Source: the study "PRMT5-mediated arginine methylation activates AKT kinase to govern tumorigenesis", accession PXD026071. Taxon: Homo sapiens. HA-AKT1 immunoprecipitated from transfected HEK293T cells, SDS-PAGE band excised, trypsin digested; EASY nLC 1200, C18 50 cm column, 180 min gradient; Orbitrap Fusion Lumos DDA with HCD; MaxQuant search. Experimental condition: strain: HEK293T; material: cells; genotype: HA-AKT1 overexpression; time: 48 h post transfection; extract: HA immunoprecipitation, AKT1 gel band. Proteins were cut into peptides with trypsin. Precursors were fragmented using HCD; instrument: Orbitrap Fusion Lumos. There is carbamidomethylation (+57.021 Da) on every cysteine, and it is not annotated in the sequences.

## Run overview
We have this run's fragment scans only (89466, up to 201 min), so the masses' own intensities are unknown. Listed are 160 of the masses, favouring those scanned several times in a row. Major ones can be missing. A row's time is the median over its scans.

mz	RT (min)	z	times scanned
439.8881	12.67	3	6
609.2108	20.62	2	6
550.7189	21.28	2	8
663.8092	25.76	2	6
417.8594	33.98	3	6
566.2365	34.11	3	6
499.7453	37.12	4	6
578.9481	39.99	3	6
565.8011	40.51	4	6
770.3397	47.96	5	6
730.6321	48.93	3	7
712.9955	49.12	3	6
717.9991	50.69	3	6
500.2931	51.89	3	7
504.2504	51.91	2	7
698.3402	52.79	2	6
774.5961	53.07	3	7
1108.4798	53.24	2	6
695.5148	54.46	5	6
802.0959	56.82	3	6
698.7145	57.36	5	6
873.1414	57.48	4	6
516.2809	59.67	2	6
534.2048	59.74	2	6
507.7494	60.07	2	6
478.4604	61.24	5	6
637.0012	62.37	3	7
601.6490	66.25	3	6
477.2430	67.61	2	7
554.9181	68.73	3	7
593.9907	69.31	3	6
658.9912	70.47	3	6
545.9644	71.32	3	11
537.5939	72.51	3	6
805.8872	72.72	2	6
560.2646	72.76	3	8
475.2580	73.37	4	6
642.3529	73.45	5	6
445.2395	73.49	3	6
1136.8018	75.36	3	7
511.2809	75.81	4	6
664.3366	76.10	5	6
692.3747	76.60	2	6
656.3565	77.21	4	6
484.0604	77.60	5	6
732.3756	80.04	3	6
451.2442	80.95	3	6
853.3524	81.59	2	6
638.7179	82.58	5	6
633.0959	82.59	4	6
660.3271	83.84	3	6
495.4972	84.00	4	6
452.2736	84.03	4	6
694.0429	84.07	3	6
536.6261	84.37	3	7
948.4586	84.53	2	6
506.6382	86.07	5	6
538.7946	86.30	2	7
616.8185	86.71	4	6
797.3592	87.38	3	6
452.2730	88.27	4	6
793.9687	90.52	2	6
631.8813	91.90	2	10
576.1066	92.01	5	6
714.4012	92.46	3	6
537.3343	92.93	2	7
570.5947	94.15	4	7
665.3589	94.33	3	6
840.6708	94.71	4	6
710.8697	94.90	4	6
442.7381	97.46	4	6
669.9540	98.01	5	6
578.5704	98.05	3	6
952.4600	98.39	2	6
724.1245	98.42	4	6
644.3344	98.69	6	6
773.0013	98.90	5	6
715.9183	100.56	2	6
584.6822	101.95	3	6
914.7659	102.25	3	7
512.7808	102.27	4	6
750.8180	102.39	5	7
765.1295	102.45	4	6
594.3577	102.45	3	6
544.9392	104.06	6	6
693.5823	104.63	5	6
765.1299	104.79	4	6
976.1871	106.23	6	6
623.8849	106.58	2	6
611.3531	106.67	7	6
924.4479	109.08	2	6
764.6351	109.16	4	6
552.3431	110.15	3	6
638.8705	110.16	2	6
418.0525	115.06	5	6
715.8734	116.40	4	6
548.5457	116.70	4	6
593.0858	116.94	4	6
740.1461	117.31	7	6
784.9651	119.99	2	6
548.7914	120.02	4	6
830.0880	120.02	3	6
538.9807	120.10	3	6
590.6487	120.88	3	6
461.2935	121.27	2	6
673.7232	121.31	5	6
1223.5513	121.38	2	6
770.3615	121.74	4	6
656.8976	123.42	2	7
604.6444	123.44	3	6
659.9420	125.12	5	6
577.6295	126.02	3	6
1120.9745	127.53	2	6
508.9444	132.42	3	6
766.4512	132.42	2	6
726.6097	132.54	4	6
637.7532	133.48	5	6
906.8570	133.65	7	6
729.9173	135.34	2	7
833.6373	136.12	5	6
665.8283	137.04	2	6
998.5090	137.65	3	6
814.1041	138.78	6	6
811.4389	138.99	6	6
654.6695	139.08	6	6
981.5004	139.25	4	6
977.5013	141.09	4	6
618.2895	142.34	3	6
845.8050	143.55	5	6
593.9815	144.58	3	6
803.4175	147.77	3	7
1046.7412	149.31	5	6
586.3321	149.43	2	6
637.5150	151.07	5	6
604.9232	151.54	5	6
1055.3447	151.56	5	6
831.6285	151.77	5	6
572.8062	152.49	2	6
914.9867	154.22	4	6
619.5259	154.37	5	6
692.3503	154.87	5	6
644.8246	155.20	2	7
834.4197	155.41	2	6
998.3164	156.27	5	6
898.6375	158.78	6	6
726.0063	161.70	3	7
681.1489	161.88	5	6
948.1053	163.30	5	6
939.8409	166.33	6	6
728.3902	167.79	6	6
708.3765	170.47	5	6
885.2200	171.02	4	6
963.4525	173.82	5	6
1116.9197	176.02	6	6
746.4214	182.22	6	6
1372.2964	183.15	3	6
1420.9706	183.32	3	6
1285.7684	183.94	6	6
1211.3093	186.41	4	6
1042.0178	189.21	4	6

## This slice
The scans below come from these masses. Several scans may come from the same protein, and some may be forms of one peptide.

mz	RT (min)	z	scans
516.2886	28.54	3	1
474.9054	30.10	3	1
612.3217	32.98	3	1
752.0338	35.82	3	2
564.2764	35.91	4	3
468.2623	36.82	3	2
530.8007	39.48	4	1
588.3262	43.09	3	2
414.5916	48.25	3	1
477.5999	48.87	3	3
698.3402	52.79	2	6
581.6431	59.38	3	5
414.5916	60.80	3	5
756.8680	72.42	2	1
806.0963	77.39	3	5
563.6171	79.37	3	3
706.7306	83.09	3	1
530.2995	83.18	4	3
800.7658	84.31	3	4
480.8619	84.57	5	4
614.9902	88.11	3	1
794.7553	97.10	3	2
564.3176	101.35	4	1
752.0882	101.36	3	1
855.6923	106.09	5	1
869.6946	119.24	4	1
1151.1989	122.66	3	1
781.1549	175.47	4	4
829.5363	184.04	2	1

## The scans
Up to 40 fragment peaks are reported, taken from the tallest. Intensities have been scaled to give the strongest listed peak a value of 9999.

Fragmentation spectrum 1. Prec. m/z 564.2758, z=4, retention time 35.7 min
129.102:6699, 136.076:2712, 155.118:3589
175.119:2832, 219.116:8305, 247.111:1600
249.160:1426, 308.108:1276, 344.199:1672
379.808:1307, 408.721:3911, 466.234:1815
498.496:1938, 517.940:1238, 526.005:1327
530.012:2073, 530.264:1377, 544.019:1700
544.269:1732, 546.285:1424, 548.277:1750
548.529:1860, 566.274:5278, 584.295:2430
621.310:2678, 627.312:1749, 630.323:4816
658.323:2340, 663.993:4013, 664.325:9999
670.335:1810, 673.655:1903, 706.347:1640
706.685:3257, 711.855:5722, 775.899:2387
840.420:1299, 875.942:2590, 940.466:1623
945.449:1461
First choice: M(ox)VQEAEKYKAEDEVQRER
Assignment confidence: 99%
Protein: Heat shock 70 kDa protein 1A (HSPA1A, P0DMV8)
Marked peaks:
m/z 136.076: immonium Y
m/z 175.119: y1
m/z 219.116: a2
m/z 247.111: b2
m/z 344.199: y5(2+)
m/z 408.721: y6(2+)
m/z 466.234: y7(2+)
m/z 548.277: precursor-64(4+)
m/z 548.529: precursor-64(4+) 13C
m/z 566.274: y9(2+)
m/z 584.295: y14(3+)
m/z 621.310: y10-18(2+)
m/z 627.312: y15(3+)
m/z 630.323: y10(2+)
m/z 711.855: y11(2+)
m/z 775.899: y12(2+)
m/z 840.420: y13(2+)
m/z 875.942: y14(2+)
m/z 940.466: y15(2+)

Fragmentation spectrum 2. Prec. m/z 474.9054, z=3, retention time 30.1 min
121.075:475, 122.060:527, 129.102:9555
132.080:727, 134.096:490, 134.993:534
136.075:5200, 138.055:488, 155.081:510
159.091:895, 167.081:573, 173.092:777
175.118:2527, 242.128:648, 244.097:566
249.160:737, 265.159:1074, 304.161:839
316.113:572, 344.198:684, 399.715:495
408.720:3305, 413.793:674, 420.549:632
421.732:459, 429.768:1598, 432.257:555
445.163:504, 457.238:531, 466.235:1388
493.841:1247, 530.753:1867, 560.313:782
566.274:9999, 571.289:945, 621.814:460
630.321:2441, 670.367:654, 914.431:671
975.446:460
Relative to scan 1, this peptide measures about 831.38 Da lighter. Recurring here: scan 1's y1, y5(2+), y6(2+), y7(2+), y9(2+) and y10(2+).
First choice: YKAEDEVQRER
Assignment confidence: 99%
Protein: Heat shock 70 kDa protein 1A (HSPA1A, P0DMV8)
Marked peaks:
m/z 136.075: immonium Y
m/z 175.118: y1
m/z 304.161: y2
m/z 316.113: int AED
m/z 344.198: y5(2+)
m/z 399.715: y6-18(2+)
m/z 408.720: y6(2+)
m/z 420.549: y10(3+)
m/z 466.235: y7(2+)
m/z 530.753: y8(2+)
m/z 566.274: y9(2+)
m/z 571.289: y4-17
m/z 621.814: y10-17(2+)
m/z 630.321: y10(2+)
m/z 670.367: y5-17
m/z 914.431: y7-17

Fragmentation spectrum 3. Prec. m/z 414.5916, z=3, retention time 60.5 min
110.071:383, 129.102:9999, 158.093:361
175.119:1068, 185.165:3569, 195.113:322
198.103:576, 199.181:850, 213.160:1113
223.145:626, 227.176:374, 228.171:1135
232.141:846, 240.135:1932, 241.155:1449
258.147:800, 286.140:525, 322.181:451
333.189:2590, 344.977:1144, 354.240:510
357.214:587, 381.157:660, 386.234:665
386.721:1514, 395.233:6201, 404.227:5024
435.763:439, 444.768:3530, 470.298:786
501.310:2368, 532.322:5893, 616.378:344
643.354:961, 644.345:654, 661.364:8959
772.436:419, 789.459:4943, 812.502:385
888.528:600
First choice: VILVREKATGR
Assignment confidence: 90%
Protein: RAC-beta serine/threonine-protein kinase (AKT2, P31751)
Marked peaks:
m/z 158.093: y1-17
m/z 175.119: y1
m/z 185.165: a2
m/z 199.181: int IL-28
m/z 213.160: b2
m/z 227.176: int IL
m/z 232.141: y2
m/z 240.135: int EK-18
m/z 258.147: int EK
m/z 322.181: y6-18(2+)
m/z 333.189: y3
m/z 404.227: y4
m/z 532.322: y5
m/z 643.354: y6-18
m/z 661.364: y6

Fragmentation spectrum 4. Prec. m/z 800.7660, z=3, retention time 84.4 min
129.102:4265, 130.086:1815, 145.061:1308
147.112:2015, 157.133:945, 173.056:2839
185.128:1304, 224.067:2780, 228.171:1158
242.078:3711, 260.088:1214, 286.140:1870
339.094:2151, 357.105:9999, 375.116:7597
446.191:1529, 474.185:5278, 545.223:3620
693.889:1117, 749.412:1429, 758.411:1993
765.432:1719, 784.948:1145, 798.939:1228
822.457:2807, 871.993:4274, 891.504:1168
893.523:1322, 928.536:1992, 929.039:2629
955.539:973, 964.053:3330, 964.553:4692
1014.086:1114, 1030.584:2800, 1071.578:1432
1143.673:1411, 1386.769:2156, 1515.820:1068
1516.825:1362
First choice: unknown

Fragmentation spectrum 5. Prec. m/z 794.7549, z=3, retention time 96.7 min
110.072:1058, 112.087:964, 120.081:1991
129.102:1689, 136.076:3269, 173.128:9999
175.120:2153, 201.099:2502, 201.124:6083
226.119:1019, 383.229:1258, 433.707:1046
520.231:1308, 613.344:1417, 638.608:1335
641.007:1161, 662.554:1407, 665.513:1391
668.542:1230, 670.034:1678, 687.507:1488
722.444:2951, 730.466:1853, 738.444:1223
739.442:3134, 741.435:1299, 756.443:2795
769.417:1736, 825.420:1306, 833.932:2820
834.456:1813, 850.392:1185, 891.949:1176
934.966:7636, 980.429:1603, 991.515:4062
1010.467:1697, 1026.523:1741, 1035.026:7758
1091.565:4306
First choice: SILSISDEAARAQALNEHLSTR
Assignment confidence: 90%
Protein: Isoform 3 of Cysteine--tRNA ligase, cytoplasmic (CARS1, P49589-3)
Marked peaks:
m/z 110.072: immonium H
m/z 112.087: immonium R-17
m/z 173.128: a2
m/z 175.120: y1
m/z 201.124: b2
m/z 383.229: b4-18
m/z 613.344: y5
m/z 769.417: y14(2+)
m/z 825.420: y15-17(2+)
m/z 833.932: y15(2+)
m/z 934.966: y17(2+)
m/z 991.515: y18(2+)
m/z 1035.026: y19(2+)
m/z 1091.565: y20(2+)

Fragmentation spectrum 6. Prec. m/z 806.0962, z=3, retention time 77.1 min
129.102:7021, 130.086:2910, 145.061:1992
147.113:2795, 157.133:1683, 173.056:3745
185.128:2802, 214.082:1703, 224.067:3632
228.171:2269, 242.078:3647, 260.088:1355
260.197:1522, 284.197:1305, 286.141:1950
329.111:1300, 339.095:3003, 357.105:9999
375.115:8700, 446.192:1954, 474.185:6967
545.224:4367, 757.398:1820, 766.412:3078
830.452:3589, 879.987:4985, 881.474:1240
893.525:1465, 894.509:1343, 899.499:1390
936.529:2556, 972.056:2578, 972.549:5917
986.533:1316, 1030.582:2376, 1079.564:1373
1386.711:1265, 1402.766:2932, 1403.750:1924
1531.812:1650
First choice: MNEVSVIKEGWLHKRGEYIK
Assignment confidence: 90%
Protein: RAC-beta serine/threonine-protein kinase (AKT2, P31751)
Marked peaks:
m/z 129.102: y1-18
m/z 130.086: y1-17
m/z 147.113: y1
m/z 260.197: y2
m/z 893.525: y7
m/z 972.056: y16(2+)
m/z 972.549: y16(2+) 13C
m/z 1030.582: y8
m/z 1386.711: b12

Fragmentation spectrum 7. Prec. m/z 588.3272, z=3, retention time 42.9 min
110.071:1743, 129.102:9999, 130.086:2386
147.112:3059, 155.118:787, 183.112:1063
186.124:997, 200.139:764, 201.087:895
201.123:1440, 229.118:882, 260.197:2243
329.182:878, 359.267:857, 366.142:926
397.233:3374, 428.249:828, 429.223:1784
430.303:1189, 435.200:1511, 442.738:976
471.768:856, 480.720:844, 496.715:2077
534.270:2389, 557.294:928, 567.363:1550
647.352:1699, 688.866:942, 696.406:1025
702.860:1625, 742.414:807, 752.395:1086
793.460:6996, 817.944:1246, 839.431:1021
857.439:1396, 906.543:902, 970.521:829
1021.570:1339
First choice: KAEVEGKDLPEHAVLK
Assignment confidence: 99%
Protein: Heterogeneous nuclear ribonucleoprotein U (HNRNPU, Q00839)
Marked peaks:
m/z 110.071: immonium H
m/z 129.102: y1-18
m/z 130.086: y1-17
m/z 147.112: y1
m/z 183.112: b2-17
m/z 186.124: int GK
m/z 200.139: b2
m/z 201.087: int AE
m/z 201.123: int EV-28
m/z 229.118: int EV
m/z 260.197: y2
m/z 329.182: b3
m/z 359.267: y3
m/z 397.233: y7(2+)
m/z 428.249: b4
m/z 429.223: b8(2+)
m/z 430.303: y4
m/z 435.200: int PEHA
m/z 534.270: int PEHAV
m/z 557.294: b5
m/z 567.363: y5
m/z 647.352: int PEHAVL
m/z 696.406: y6
m/z 702.860: b13(2+)
m/z 742.414: b7
m/z 752.395: b14(2+)
m/z 793.460: y7
m/z 817.944: y15(2+)
m/z 839.431: b8-18
m/z 857.439: b8
m/z 906.543: y8
m/z 970.521: b9
m/z 1021.570: y9

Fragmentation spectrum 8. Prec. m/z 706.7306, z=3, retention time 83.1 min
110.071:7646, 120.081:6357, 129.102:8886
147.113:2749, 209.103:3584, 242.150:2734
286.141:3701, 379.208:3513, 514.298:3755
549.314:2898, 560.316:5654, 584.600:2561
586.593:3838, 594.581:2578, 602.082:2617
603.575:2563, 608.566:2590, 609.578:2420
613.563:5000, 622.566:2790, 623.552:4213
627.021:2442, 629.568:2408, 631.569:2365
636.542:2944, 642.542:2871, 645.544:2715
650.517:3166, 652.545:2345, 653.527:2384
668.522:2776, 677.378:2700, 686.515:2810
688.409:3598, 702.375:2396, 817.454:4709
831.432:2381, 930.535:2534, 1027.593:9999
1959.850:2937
First choice: IQHAVQLATEPLEKAVQSR
Assignment confidence: 99%
Protein: Isoform 3 of Cysteine--tRNA ligase, cytoplasmic (CARS1, P49589-3) (or a close relative)
Marked peaks:
m/z 110.071: immonium H
m/z 242.150: b2
m/z 379.208: b3
m/z 514.298: y9(2+)
m/z 549.314: b5
m/z 560.316: y5
m/z 677.378: b6
m/z 688.409: y6
m/z 817.454: y7
m/z 930.535: y8
m/z 1027.593: y9

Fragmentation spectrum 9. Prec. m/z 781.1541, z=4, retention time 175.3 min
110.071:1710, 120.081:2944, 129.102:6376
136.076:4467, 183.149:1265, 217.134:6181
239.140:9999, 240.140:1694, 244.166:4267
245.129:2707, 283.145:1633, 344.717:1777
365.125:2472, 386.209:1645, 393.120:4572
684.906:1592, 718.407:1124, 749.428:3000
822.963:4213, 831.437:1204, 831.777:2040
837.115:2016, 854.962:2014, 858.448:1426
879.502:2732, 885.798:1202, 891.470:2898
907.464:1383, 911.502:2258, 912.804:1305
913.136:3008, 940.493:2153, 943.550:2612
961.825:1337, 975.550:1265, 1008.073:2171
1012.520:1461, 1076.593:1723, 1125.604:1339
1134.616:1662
First choice: LPFYNQDHERLFELILM(ox)EEIRFPR
Assignment confidence: 60%
Other possibilities: something unlisted (40%)
Protein: RAC-beta serine/threonine-protein kinase (AKT2, P31751), if the peptide is right
Marked peaks:
m/z 110.071: immonium H
m/z 120.081: immonium F
m/z 136.076: immonium Y
m/z 183.149: a2
m/z 344.717: y5(2+)
m/z 822.963: y13-64(2+)
m/z 854.962: y13(2+)
m/z 879.502: y14-64(2+)
m/z 911.502: y14(2+)

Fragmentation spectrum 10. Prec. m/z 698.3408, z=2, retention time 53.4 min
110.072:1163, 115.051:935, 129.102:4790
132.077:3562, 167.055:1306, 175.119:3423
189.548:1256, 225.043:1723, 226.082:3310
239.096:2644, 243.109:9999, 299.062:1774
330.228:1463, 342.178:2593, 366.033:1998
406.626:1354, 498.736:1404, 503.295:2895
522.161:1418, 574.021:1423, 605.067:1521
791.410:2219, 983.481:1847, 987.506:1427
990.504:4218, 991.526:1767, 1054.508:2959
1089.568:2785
First choice: none found

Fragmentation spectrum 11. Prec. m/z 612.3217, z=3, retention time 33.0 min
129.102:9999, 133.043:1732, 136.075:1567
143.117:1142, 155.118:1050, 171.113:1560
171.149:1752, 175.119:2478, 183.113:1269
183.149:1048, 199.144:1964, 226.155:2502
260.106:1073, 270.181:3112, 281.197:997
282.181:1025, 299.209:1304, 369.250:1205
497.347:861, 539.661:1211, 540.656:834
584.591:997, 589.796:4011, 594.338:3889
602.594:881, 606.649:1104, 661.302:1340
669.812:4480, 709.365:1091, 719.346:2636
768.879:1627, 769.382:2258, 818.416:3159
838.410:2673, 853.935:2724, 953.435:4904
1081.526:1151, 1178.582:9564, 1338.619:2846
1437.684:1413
First choice: KAVVVCPKDEDYKQR
Assignment confidence: 99%
Protein: Heterogeneous nuclear ribonucleoprotein U (HNRNPU, Q00839)
Marked peaks:
m/z 133.043: immonium C(cam)
m/z 136.075: immonium Y
m/z 143.117: int AV-28
m/z 171.113: int AV
m/z 171.149: int VV-28
m/z 175.119: y1
m/z 183.113: b2-17
m/z 199.144: int VV
m/z 226.155: int PK
m/z 260.106: int VC
m/z 270.181: int AVV
m/z 281.197: b3-18
m/z 282.181: b3-17
m/z 299.209: b3
m/z 369.250: int AVVV
m/z 497.347: b5
m/z 589.796: y9(2+)
m/z 594.338: y4
m/z 606.649: precursor-17(3+)
m/z 661.302: y10-17(2+)
m/z 669.812: y10(2+)
m/z 709.365: y5
m/z 719.346: y11(2+)
m/z 768.879: y12(2+)
m/z 769.382: y12(2+) 13C
m/z 818.416: y13(2+)
m/z 838.410: y6
m/z 853.935: y14(2+)
m/z 953.435: y7
m/z 1081.526: y8
m/z 1178.582: y9
m/z 1338.619: y10
m/z 1437.684: y11

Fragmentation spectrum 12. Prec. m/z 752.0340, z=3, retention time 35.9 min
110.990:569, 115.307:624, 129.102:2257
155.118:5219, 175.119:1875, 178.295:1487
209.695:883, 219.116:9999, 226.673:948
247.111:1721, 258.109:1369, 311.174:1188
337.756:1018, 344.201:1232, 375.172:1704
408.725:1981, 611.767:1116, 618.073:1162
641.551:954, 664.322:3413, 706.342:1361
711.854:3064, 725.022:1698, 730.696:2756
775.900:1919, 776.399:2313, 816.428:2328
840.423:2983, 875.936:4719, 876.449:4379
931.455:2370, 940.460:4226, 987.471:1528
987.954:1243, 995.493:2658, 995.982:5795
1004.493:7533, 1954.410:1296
Same neutral mass as scan 1, at another charge and at about the same time. Recurring here: scan 1's y1, y5(2+), y6(2+), y11(2+), y12(2+), y13(2+), y14(2+) and y15(2+).
First choice: M(ox)VQEAEKYKAEDEVQRER
Assignment confidence: 99%
Protein: Heat shock 70 kDa protein 1A (HSPA1A, P0DMV8)
Marked peaks:
m/z 175.119: y1
m/z 219.116: a2
m/z 247.111: b2
m/z 258.109: int QE
m/z 311.174: b3-64
m/z 344.201: y5(2+)
m/z 375.172: b3
m/z 408.725: y6(2+)
m/z 711.854: y11(2+)
m/z 730.696: precursor-64(3+)
m/z 775.900: y12(2+)
m/z 776.399: y12(2+) 13C
m/z 816.428: y6
m/z 840.423: y13(2+)
m/z 875.936: y14(2+)
m/z 931.455: y7
m/z 940.460: y15(2+)
m/z 995.493: y16-18(2+)
m/z 995.982: y16-17(2+)
m/z 1004.493: y16(2+)

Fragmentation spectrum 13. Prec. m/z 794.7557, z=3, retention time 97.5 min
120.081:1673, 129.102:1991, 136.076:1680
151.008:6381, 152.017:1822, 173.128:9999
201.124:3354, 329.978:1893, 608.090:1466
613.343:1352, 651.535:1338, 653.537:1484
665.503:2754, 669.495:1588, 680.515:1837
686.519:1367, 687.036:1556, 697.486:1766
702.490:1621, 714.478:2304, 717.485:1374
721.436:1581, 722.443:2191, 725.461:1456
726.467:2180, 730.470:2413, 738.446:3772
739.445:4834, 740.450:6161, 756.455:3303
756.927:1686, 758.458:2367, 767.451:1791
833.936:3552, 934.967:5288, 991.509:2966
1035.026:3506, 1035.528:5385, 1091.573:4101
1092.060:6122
Same precursor as scan 5. Shared peaks include scan 5's b2, y5, y15(2+), y17(2+), y18(2+), y19(2+) and y20(2+).
First choice: SILSISDEAARAQALNEHLSTR
Assignment confidence: 90%
Protein: Isoform 3 of Cysteine--tRNA ligase, cytoplasmic (CARS1, P49589-3)
Marked peaks:
m/z 173.128: a2
m/z 201.124: b2
m/z 613.343: y5
m/z 833.936: y15(2+)
m/z 934.967: y17(2+)
m/z 991.509: y18(2+)
m/z 1035.026: y19(2+)
m/z 1035.528: y19(2+) 13C
m/z 1091.573: y20(2+)

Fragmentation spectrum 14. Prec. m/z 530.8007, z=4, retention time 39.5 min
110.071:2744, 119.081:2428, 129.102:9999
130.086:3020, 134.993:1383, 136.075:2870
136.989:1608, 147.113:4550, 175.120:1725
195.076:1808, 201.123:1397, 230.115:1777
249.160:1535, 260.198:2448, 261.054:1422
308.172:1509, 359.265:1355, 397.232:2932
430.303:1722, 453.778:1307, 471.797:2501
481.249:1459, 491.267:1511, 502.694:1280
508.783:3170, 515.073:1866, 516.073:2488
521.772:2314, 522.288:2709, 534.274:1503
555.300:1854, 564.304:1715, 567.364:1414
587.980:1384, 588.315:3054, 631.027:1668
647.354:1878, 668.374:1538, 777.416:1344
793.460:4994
Relative to scan 7, this peptide measures about 357.21 Da heavier. Shared peaks include scan 7's y1, y2, y3, y4, y5, y7 and y7(2+).
First choice: TQKKAEVEGKDLPEHAVLK
Assignment confidence: 99%
Protein: Heterogeneous nuclear ribonucleoprotein U (HNRNPU, Q00839)
Marked peaks:
m/z 110.071: immonium H
m/z 129.102: y1-18
m/z 130.086: y1-17
m/z 147.113: y1
m/z 230.115: b2
m/z 260.198: y2
m/z 308.172: int HAV
m/z 359.265: y3
m/z 397.232: y7(2+)
m/z 430.303: y4
m/z 453.778: y8(2+)
m/z 564.304: b15(3+)
m/z 567.364: y5
m/z 587.980: b16(3+)
m/z 631.027: y17(3+)
m/z 647.354: int PEHAVL
m/z 668.374: y12(2+)
m/z 777.416: b14(2+)
m/z 793.460: y7

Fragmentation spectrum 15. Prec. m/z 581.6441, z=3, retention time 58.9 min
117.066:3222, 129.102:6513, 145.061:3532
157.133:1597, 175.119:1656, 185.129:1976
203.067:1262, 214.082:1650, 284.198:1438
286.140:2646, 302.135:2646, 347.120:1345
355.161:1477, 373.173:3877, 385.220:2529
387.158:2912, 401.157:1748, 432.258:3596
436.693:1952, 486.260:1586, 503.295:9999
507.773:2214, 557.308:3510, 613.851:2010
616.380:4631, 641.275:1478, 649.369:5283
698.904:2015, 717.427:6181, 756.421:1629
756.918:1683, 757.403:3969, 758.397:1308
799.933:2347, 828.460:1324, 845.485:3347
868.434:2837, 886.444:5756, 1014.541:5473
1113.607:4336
First choice: no peptide assigned

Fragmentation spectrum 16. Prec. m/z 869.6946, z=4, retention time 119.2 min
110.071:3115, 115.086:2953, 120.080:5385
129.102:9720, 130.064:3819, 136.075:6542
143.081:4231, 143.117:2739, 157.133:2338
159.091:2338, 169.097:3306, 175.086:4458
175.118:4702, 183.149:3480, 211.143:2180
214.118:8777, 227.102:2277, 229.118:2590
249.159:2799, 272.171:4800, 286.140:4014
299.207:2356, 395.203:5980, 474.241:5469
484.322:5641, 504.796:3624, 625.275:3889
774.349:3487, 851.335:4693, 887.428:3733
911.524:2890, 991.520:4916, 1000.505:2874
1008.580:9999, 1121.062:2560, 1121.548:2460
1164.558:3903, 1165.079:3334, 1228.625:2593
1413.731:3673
First choice: AAAIGIDLGTTYSCVGVFQHGKVEIIANDQGNR via the M+1 peak
Assignment confidence: 90%
Protein: Heat shock 70 kDa protein 1A (HSPA1A, P0DMV8)
Marked peaks:
m/z 110.071: immonium H
m/z 115.086: a2
m/z 120.080: immonium F
m/z 136.075: immonium Y
m/z 143.081: b2
m/z 175.118: y1
m/z 214.118: b3
m/z 229.118: int ID
m/z 286.140: int GID
m/z 474.241: y4
m/z 774.349: y7
m/z 887.428: y8
m/z 991.520: y18(2+)
m/z 1000.505: y9
m/z 1121.062: y20(2+)
m/z 1165.079: b23-17(2+)
m/z 1228.625: y11
m/z 1413.731: y13

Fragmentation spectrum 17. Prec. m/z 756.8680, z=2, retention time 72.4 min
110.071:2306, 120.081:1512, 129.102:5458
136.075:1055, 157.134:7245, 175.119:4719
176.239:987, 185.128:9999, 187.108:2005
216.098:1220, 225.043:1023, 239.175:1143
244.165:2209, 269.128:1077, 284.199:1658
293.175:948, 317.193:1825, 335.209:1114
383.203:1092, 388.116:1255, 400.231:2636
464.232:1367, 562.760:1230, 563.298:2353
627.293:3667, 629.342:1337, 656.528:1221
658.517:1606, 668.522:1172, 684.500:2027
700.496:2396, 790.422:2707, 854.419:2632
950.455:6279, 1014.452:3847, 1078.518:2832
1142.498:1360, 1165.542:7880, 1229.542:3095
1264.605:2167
First choice: ALVSQCNLYM(ox)AAR
Assignment confidence: 99%
Protein: Isoform 3 of Cysteine--tRNA ligase, cytoplasmic (CARS1, P49589-3) (or a close relative)
Marked peaks:
m/z 136.075: immonium Y
m/z 157.134: a2
m/z 175.119: y1
m/z 185.128: b2
m/z 187.108: int VS
m/z 216.098: int SQ
m/z 284.199: b3
m/z 317.193: y3
m/z 400.231: y4-64
m/z 464.232: y4
m/z 627.293: y5
m/z 790.422: y7-64
m/z 854.419: y7
m/z 950.455: y8-64
m/z 1014.452: y8
m/z 1142.498: y9
m/z 1165.542: y10-64
m/z 1229.542: y10
m/z 1264.605: y11-64

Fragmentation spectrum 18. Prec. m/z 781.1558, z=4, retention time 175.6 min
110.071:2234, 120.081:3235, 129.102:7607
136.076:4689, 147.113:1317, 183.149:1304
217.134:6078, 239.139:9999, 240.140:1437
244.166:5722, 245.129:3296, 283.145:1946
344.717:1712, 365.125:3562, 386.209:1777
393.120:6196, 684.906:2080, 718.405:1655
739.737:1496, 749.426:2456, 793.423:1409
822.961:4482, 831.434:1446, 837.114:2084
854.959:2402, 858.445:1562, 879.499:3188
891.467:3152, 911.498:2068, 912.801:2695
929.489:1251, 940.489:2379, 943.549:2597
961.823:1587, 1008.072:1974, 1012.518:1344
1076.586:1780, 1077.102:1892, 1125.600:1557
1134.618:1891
First choice: LPFYNQDHERLFELILM(ox)EEIRFPR
Assignment confidence: 60%
Other possibilities: something unlisted (40%)
Protein: RAC-beta serine/threonine-protein kinase (AKT2, P31751), if the peptide is right
Marked peaks:
m/z 110.071: immonium H
m/z 120.081: immonium F
m/z 136.076: immonium Y
m/z 183.149: a2
m/z 344.717: y5(2+)
m/z 822.961: y13-64(2+)
m/z 854.959: y13(2+)
m/z 879.499: y14-64(2+)
m/z 911.498: y14(2+)
m/z 929.489: y7-17

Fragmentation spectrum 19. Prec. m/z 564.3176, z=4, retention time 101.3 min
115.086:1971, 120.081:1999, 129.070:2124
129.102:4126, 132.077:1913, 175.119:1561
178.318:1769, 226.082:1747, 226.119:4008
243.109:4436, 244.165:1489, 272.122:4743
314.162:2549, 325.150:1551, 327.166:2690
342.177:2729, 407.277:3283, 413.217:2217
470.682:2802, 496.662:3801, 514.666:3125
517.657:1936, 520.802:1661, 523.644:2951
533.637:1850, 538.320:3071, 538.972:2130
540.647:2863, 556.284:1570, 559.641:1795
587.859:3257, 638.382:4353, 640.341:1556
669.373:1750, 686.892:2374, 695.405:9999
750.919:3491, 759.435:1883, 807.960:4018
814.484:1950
First choice: NQVALNPQNTVFDAKRLIGR
Assignment confidence: 99%
Protein: Heat shock 70 kDa protein 1A (HSPA1A, P0DMV8)
Marked peaks:
m/z 120.081: immonium F
m/z 175.119: y1
m/z 226.082: b2-17
m/z 226.119: int PQ
m/z 243.109: b2
m/z 325.150: b3-17
m/z 342.177: b3
m/z 407.277: y7(2+)
m/z 413.217: b4
m/z 538.320: y9(2+)
m/z 538.972: y14(3+)
m/z 587.859: y10(2+)
m/z 638.382: y11(2+)
m/z 640.341: b6
m/z 686.892: y12-17(2+)
m/z 695.405: y12(2+)
m/z 750.919: y13-17(2+)
m/z 759.435: y13(2+)
m/z 807.960: y14(2+)

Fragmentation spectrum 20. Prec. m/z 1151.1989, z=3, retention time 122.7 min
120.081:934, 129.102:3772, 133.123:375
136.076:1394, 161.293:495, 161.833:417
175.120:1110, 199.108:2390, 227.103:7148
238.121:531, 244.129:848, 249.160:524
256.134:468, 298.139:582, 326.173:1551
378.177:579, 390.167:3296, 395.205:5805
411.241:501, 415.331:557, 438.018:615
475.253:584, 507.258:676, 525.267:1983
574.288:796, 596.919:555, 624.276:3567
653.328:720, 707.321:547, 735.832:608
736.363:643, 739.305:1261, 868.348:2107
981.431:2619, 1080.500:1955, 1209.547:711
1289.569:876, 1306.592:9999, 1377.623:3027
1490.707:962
First choice: EGISDGATM(ox)KTFCGTPEYLAPEVLEDNDYGR
Assignment confidence: 90%
Protein: RAC-beta serine/threonine-protein kinase (AKT2, P31751)
Marked peaks:
m/z 120.081: immonium F
m/z 136.076: immonium Y
m/z 175.120: y1
m/z 199.108: int TP
m/z 227.103: int PE
m/z 298.139: int APE
m/z 326.173: int PEV
m/z 378.177: y3-17
m/z 390.167: int PEY
m/z 395.205: y3
m/z 574.288: int PEYLA
m/z 624.276: y5
m/z 739.305: y6
m/z 868.348: y7
m/z 981.431: y8
m/z 1080.500: y9
m/z 1209.547: y10
m/z 1289.569: y11-17
m/z 1306.592: y11
m/z 1377.623: y12
m/z 1490.707: y13

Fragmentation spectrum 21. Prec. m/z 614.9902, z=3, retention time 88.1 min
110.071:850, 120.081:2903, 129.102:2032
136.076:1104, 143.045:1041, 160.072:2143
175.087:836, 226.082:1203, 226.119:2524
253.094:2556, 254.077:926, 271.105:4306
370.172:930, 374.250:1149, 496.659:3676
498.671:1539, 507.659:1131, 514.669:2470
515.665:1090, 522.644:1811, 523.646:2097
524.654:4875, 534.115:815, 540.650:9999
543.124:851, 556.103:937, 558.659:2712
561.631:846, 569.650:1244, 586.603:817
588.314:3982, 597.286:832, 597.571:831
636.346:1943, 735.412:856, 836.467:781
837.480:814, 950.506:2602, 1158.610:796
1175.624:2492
First choice: (fo)-NQVALNPQNTVFDAKR
Assignment confidence: 85%
Other possibilities: something unlisted (15%)
Protein: Heat shock 70 kDa protein 1A (HSPA1A, P0DMV8)
Marked peaks:
m/z 120.081: immonium F
m/z 143.045: b1
m/z 253.094: b2-18
m/z 254.077: b2-17
m/z 271.105: b2
m/z 370.172: b3
m/z 374.250: y3
m/z 588.314: y10(2+)
m/z 636.346: y5
m/z 735.412: y6
m/z 836.467: y7
m/z 950.506: y8
m/z 1158.610: y10-17
m/z 1175.624: y10

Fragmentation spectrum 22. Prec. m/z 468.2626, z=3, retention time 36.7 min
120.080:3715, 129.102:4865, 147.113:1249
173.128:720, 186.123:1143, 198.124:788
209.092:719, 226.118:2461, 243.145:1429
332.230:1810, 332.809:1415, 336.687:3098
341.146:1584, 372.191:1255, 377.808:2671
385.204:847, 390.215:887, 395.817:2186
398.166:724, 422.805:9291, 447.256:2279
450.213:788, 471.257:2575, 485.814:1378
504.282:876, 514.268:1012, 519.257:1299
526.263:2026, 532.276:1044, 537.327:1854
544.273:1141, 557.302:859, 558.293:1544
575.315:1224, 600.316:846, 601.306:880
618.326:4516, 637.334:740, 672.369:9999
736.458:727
First choice: NKEVFIPQDGKK
Assignment confidence: 99%
Protein: Isoform 3 of Cysteine--tRNA ligase, cytoplasmic (CARS1, P49589-3) (or a close relative)
Marked peaks:
m/z 120.080: immonium F
m/z 129.102: y1-18
m/z 147.113: y1
m/z 186.123: int GK
m/z 226.118: b2-17
m/z 243.145: b2
m/z 332.230: y3
m/z 336.687: y6(2+)
m/z 341.146: int PQD
m/z 372.191: b3
m/z 398.166: int PQDG
m/z 447.256: y4
m/z 471.257: b4
m/z 504.282: int KEVF
m/z 526.263: int PQDGK
m/z 557.302: y5-18
m/z 558.293: y5-17
m/z 575.315: y5
m/z 600.316: b5-18
m/z 618.326: b5
m/z 672.369: y6

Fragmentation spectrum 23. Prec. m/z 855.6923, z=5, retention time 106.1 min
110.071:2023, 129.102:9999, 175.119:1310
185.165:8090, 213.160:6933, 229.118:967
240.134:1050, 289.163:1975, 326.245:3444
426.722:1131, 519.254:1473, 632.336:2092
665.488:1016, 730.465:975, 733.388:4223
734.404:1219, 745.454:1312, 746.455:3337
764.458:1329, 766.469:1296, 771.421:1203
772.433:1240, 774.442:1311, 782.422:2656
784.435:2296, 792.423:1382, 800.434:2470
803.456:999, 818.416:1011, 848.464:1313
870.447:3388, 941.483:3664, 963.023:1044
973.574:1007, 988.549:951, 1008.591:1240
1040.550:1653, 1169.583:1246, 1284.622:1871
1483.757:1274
First choice: none found

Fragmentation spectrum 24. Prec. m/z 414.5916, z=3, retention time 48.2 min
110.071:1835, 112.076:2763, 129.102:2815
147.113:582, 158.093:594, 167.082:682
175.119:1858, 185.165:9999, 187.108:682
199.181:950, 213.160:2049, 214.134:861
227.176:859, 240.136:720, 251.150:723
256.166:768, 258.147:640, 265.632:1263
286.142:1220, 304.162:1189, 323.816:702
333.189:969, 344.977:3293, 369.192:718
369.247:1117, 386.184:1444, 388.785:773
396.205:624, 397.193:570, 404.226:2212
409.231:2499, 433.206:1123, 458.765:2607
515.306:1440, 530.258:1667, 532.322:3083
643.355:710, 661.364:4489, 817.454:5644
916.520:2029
Same precursor as scan 3, but 12 min earlier. Recurring here: scan 3's b2, y1, y3, y4, y5 and y6.
First choice: VILVREKATGR
Assignment confidence: 90%
Protein: RAC-beta serine/threonine-protein kinase (AKT2, P31751)
Marked peaks:
m/z 158.093: y1-17
m/z 175.119: y1
m/z 185.165: a2
m/z 199.181: int IL-28
m/z 213.160: b2
m/z 227.176: int IL
m/z 258.147: y5-17(2+)
m/z 333.189: y3
m/z 404.226: y4
m/z 409.231: y7(2+)
m/z 458.765: y8(2+)
m/z 532.322: y5
m/z 643.355: y6-18
m/z 661.364: y6

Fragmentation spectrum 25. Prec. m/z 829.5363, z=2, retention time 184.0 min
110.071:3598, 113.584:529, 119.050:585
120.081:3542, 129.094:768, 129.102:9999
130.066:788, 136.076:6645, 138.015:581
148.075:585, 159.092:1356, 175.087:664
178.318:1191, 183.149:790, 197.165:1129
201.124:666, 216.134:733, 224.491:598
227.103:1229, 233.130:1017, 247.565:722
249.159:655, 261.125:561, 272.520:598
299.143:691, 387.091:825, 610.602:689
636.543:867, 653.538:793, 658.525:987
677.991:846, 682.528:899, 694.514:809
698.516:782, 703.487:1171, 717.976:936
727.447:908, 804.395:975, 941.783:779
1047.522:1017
First choice: none found

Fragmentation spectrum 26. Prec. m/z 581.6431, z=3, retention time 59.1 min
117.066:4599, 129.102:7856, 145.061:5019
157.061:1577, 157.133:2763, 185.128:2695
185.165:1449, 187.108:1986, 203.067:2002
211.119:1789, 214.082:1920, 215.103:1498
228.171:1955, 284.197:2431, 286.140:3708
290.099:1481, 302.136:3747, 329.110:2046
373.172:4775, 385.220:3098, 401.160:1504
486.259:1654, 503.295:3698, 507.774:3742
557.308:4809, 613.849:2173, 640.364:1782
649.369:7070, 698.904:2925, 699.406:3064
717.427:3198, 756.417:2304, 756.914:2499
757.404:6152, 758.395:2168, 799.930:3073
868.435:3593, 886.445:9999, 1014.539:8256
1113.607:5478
First choice: unidentified

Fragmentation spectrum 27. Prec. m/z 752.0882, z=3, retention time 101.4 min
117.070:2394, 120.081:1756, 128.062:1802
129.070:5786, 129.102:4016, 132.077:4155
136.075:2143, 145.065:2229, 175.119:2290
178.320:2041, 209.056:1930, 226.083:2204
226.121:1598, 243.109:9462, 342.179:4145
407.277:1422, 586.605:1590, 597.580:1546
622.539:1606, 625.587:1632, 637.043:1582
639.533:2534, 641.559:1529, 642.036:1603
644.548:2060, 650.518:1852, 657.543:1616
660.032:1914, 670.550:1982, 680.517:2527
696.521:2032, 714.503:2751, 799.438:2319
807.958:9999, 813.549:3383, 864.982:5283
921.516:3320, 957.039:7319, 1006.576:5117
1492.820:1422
The same neutral mass as scan 19, at another charge and at about the same time. The peaks in common include scan 19's b2, b3, y1, y7(2+) and y14(2+).
First choice: NQVALNPQNTVFDAKRLIGR
Assignment confidence: 90%
Protein: Heat shock 70 kDa protein 1A (HSPA1A, P0DMV8)
Marked peaks:
m/z 120.081: immonium F
m/z 175.119: y1
m/z 226.083: b2-17
m/z 226.121: int PQ
m/z 243.109: b2
m/z 342.179: b3
m/z 407.277: y7(2+)
m/z 799.438: y14-17(2+)
m/z 807.958: y14(2+)
m/z 813.549: y7
m/z 864.982: y15(2+)
m/z 921.516: y16(2+)
m/z 957.039: y17(2+)
m/z 1006.576: y18(2+)

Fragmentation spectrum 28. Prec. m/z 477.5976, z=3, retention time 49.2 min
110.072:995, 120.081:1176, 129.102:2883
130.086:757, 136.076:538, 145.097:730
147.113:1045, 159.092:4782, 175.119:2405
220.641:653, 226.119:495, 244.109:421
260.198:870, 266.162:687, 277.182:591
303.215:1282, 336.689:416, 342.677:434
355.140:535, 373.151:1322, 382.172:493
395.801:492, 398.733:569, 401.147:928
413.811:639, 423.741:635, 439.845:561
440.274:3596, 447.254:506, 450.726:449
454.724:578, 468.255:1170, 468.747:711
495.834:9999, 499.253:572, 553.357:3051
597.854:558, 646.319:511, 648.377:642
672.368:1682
First choice: no confident match

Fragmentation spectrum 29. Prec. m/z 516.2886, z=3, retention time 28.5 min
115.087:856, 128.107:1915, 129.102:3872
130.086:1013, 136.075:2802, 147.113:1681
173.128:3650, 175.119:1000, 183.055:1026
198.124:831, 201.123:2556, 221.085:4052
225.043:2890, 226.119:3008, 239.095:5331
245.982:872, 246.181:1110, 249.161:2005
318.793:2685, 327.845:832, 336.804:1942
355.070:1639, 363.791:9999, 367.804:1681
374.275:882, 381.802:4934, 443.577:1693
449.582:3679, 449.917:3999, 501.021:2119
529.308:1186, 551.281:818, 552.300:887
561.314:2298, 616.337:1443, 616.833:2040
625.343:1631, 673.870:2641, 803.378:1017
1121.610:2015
First choice: VTPQSDGSSSKVKVK
Assignment confidence: 90%
Protein: Heat shock 70 kDa protein 4 (HSPA4, P34932)
Marked peaks:
m/z 129.102: y1-18
m/z 130.086: y1-17
m/z 147.113: y1
m/z 173.128: a2
m/z 201.123: b2
m/z 246.181: y2
m/z 374.275: y3
m/z 449.582: y13(3+)
m/z 449.917: y13(3+) 13C
m/z 552.300: y11-18(2+)
m/z 561.314: y11(2+)
m/z 616.337: y12-18(2+)
m/z 616.833: y12-17(2+)
m/z 625.343: y12(2+)
m/z 673.870: y13(2+)
m/z 1121.610: y11

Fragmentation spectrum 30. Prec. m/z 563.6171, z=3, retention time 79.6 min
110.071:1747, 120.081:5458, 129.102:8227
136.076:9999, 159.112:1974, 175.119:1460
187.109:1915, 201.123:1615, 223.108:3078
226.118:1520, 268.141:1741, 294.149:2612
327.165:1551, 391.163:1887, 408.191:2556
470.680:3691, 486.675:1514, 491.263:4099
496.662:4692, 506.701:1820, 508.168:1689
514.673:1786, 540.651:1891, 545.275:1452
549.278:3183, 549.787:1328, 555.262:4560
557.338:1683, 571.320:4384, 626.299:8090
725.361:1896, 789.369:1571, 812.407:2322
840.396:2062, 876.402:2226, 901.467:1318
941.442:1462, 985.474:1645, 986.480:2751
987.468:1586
First choice: VSAKNALESYAFNM(ox)K
Assignment confidence: 99%
Protein: Heat shock 70 kDa protein 1A (HSPA1A, P0DMV8)
Marked peaks:
m/z 120.081: immonium F
m/z 129.102: y1-18
m/z 136.076: immonium Y
m/z 159.112: a2
m/z 187.109: b2
m/z 294.149: y2
m/z 391.163: y3-17
m/z 408.191: y3
m/z 491.263: y4-64
m/z 555.262: y4
m/z 571.320: b6
m/z 626.299: y5
m/z 725.361: y6-64
m/z 789.369: y6
m/z 876.402: y7
m/z 941.442: y8-64

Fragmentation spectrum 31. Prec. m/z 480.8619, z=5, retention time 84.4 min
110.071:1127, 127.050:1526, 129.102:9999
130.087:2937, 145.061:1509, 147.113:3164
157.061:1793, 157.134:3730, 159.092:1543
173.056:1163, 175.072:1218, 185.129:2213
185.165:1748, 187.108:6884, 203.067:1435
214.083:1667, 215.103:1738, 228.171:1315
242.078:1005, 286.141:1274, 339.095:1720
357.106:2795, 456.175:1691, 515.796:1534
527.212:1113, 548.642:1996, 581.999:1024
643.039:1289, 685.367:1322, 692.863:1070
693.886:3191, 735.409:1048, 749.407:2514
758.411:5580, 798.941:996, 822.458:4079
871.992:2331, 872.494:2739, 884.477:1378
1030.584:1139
First choice: no peptide assigned

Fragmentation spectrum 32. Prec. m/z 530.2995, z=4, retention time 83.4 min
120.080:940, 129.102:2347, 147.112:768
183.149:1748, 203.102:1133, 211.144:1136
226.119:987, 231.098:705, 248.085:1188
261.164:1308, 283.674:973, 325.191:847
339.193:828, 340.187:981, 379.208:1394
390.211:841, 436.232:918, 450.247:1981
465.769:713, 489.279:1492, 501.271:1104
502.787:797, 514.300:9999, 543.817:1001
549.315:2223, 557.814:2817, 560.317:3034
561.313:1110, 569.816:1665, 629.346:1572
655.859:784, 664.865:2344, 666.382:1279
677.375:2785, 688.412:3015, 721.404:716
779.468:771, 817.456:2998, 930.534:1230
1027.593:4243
The same neutral mass as scan 8, at another charge and at about the same time. The peaks in common include that scan's b5, b6, y5, y6, y7, y8, y9 and y9(2+).
First choice: IQHAVQLATEPLEKAVQSR
Assignment confidence: 99%
Protein: Isoform 3 of Cysteine--tRNA ligase, cytoplasmic (CARS1, P49589-3) (or a close relative)
Marked peaks:
m/z 183.149: int PL-28
m/z 203.102: int TE-28
m/z 211.144: int PL
m/z 231.098: int TE
m/z 339.193: b6(2+)
m/z 340.187: int EPL
m/z 379.208: b3
m/z 390.211: y3
m/z 436.232: int QHAV
m/z 450.247: b4
m/z 465.769: y8(2+)
m/z 489.279: y4
m/z 514.300: y9(2+)
m/z 549.315: b5
m/z 560.317: y5
m/z 569.816: y10-18(2+)
m/z 629.346: y11(2+)
m/z 655.859: y12-18(2+)
m/z 664.865: y12(2+)
m/z 677.375: b6
m/z 688.412: y6
m/z 721.404: y13(2+)
m/z 817.456: y7
m/z 930.534: y8
m/z 1027.593: y9

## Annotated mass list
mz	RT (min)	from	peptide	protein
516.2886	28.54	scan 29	VTPQSDGSSSKVKVK	HSPA4
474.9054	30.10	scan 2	YKAEDEVQRER	HSPA1A
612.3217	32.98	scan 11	KAVVVCPKDEDYKQR	HNRNPU
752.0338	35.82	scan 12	M(ox)VQEAEKYKAEDEVQRER	HSPA1A
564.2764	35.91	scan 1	M(ox)VQEAEKYKAEDEVQRER	HSPA1A
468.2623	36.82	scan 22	NKEVFIPQDGKK	CARS1 (or a close relative)
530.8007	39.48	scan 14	TQKKAEVEGKDLPEHAVLK	HNRNPU
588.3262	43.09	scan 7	KAEVEGKDLPEHAVLK	HNRNPU
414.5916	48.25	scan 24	VILVREKATGR	AKT2
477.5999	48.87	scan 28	unknown	-
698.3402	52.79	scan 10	unknown	-
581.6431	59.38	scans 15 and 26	unknown	-
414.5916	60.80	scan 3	VILVREKATGR	AKT2
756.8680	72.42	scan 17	ALVSQCNLYM(ox)AAR	CARS1 (or a close relative)
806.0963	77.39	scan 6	MNEVSVIKEGWLHKRGEYIK	AKT2
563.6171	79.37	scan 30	VSAKNALESYAFNM(ox)K	HSPA1A
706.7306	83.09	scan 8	IQHAVQLATEPLEKAVQSR	CARS1 (or a close relative)
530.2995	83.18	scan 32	IQHAVQLATEPLEKAVQSR	CARS1 (or a close relative)
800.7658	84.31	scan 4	unknown	-
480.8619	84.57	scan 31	unknown	-
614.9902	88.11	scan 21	(fo)-NQVALNPQNTVFDAKR	HSPA1A
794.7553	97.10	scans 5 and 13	SILSISDEAARAQALNEHLSTR	CARS1
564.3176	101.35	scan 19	NQVALNPQNTVFDAKRLIGR	HSPA1A
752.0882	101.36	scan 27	NQVALNPQNTVFDAKRLIGR	HSPA1A
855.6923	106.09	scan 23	unknown	-
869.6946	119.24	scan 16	AAAIGIDLGTTYSCVGVFQHGKVEIIANDQGNR via the M+1 peak	HSPA1A
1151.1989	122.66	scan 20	EGISDGATM(ox)KTFCGTPEYLAPEVLEDNDYGR	AKT2
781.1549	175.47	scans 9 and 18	LPFYNQDHERLFELILM(ox)EEIRFPR (uncertain)	AKT2, if the peptide is right
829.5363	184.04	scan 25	unknown	-

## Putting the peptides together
- Scans 1, 2, 12, 16, 19, 21, 27 and 30: 6 peptides of Heat shock 70 kDa protein 1A (HSPA1A, P0DMV8). These scans cover residues 4-36, 57-76 and 518-550 of its 641 residues.
- Scans 3, 6, 20 and 24: 3 peptides of RAC-beta serine/threonine-protein kinase (AKT2, P31751). These scans cover residues 1-20, 166-176 and 299-329 of its 481 residues. Scans 9 and 18 may belong here too.
- Scans 5, 8, 13, 17, 22 and 32: 4 peptides of Isoform 3 of Cysteine--tRNA ligase, cytoplasmic (CARS1, P49589-3). These scans cover residues 14-35, 121-132, 238-256 and 603-615 of its 831 residues. 3 of the peptides could also come from a close relative.
- Scans 7, 11 and 14: 3 peptides of Heterogeneous nuclear ribonucleoprotein U (HNRNPU, Q00839). These scans cover residues 602-635 of its 825 residues.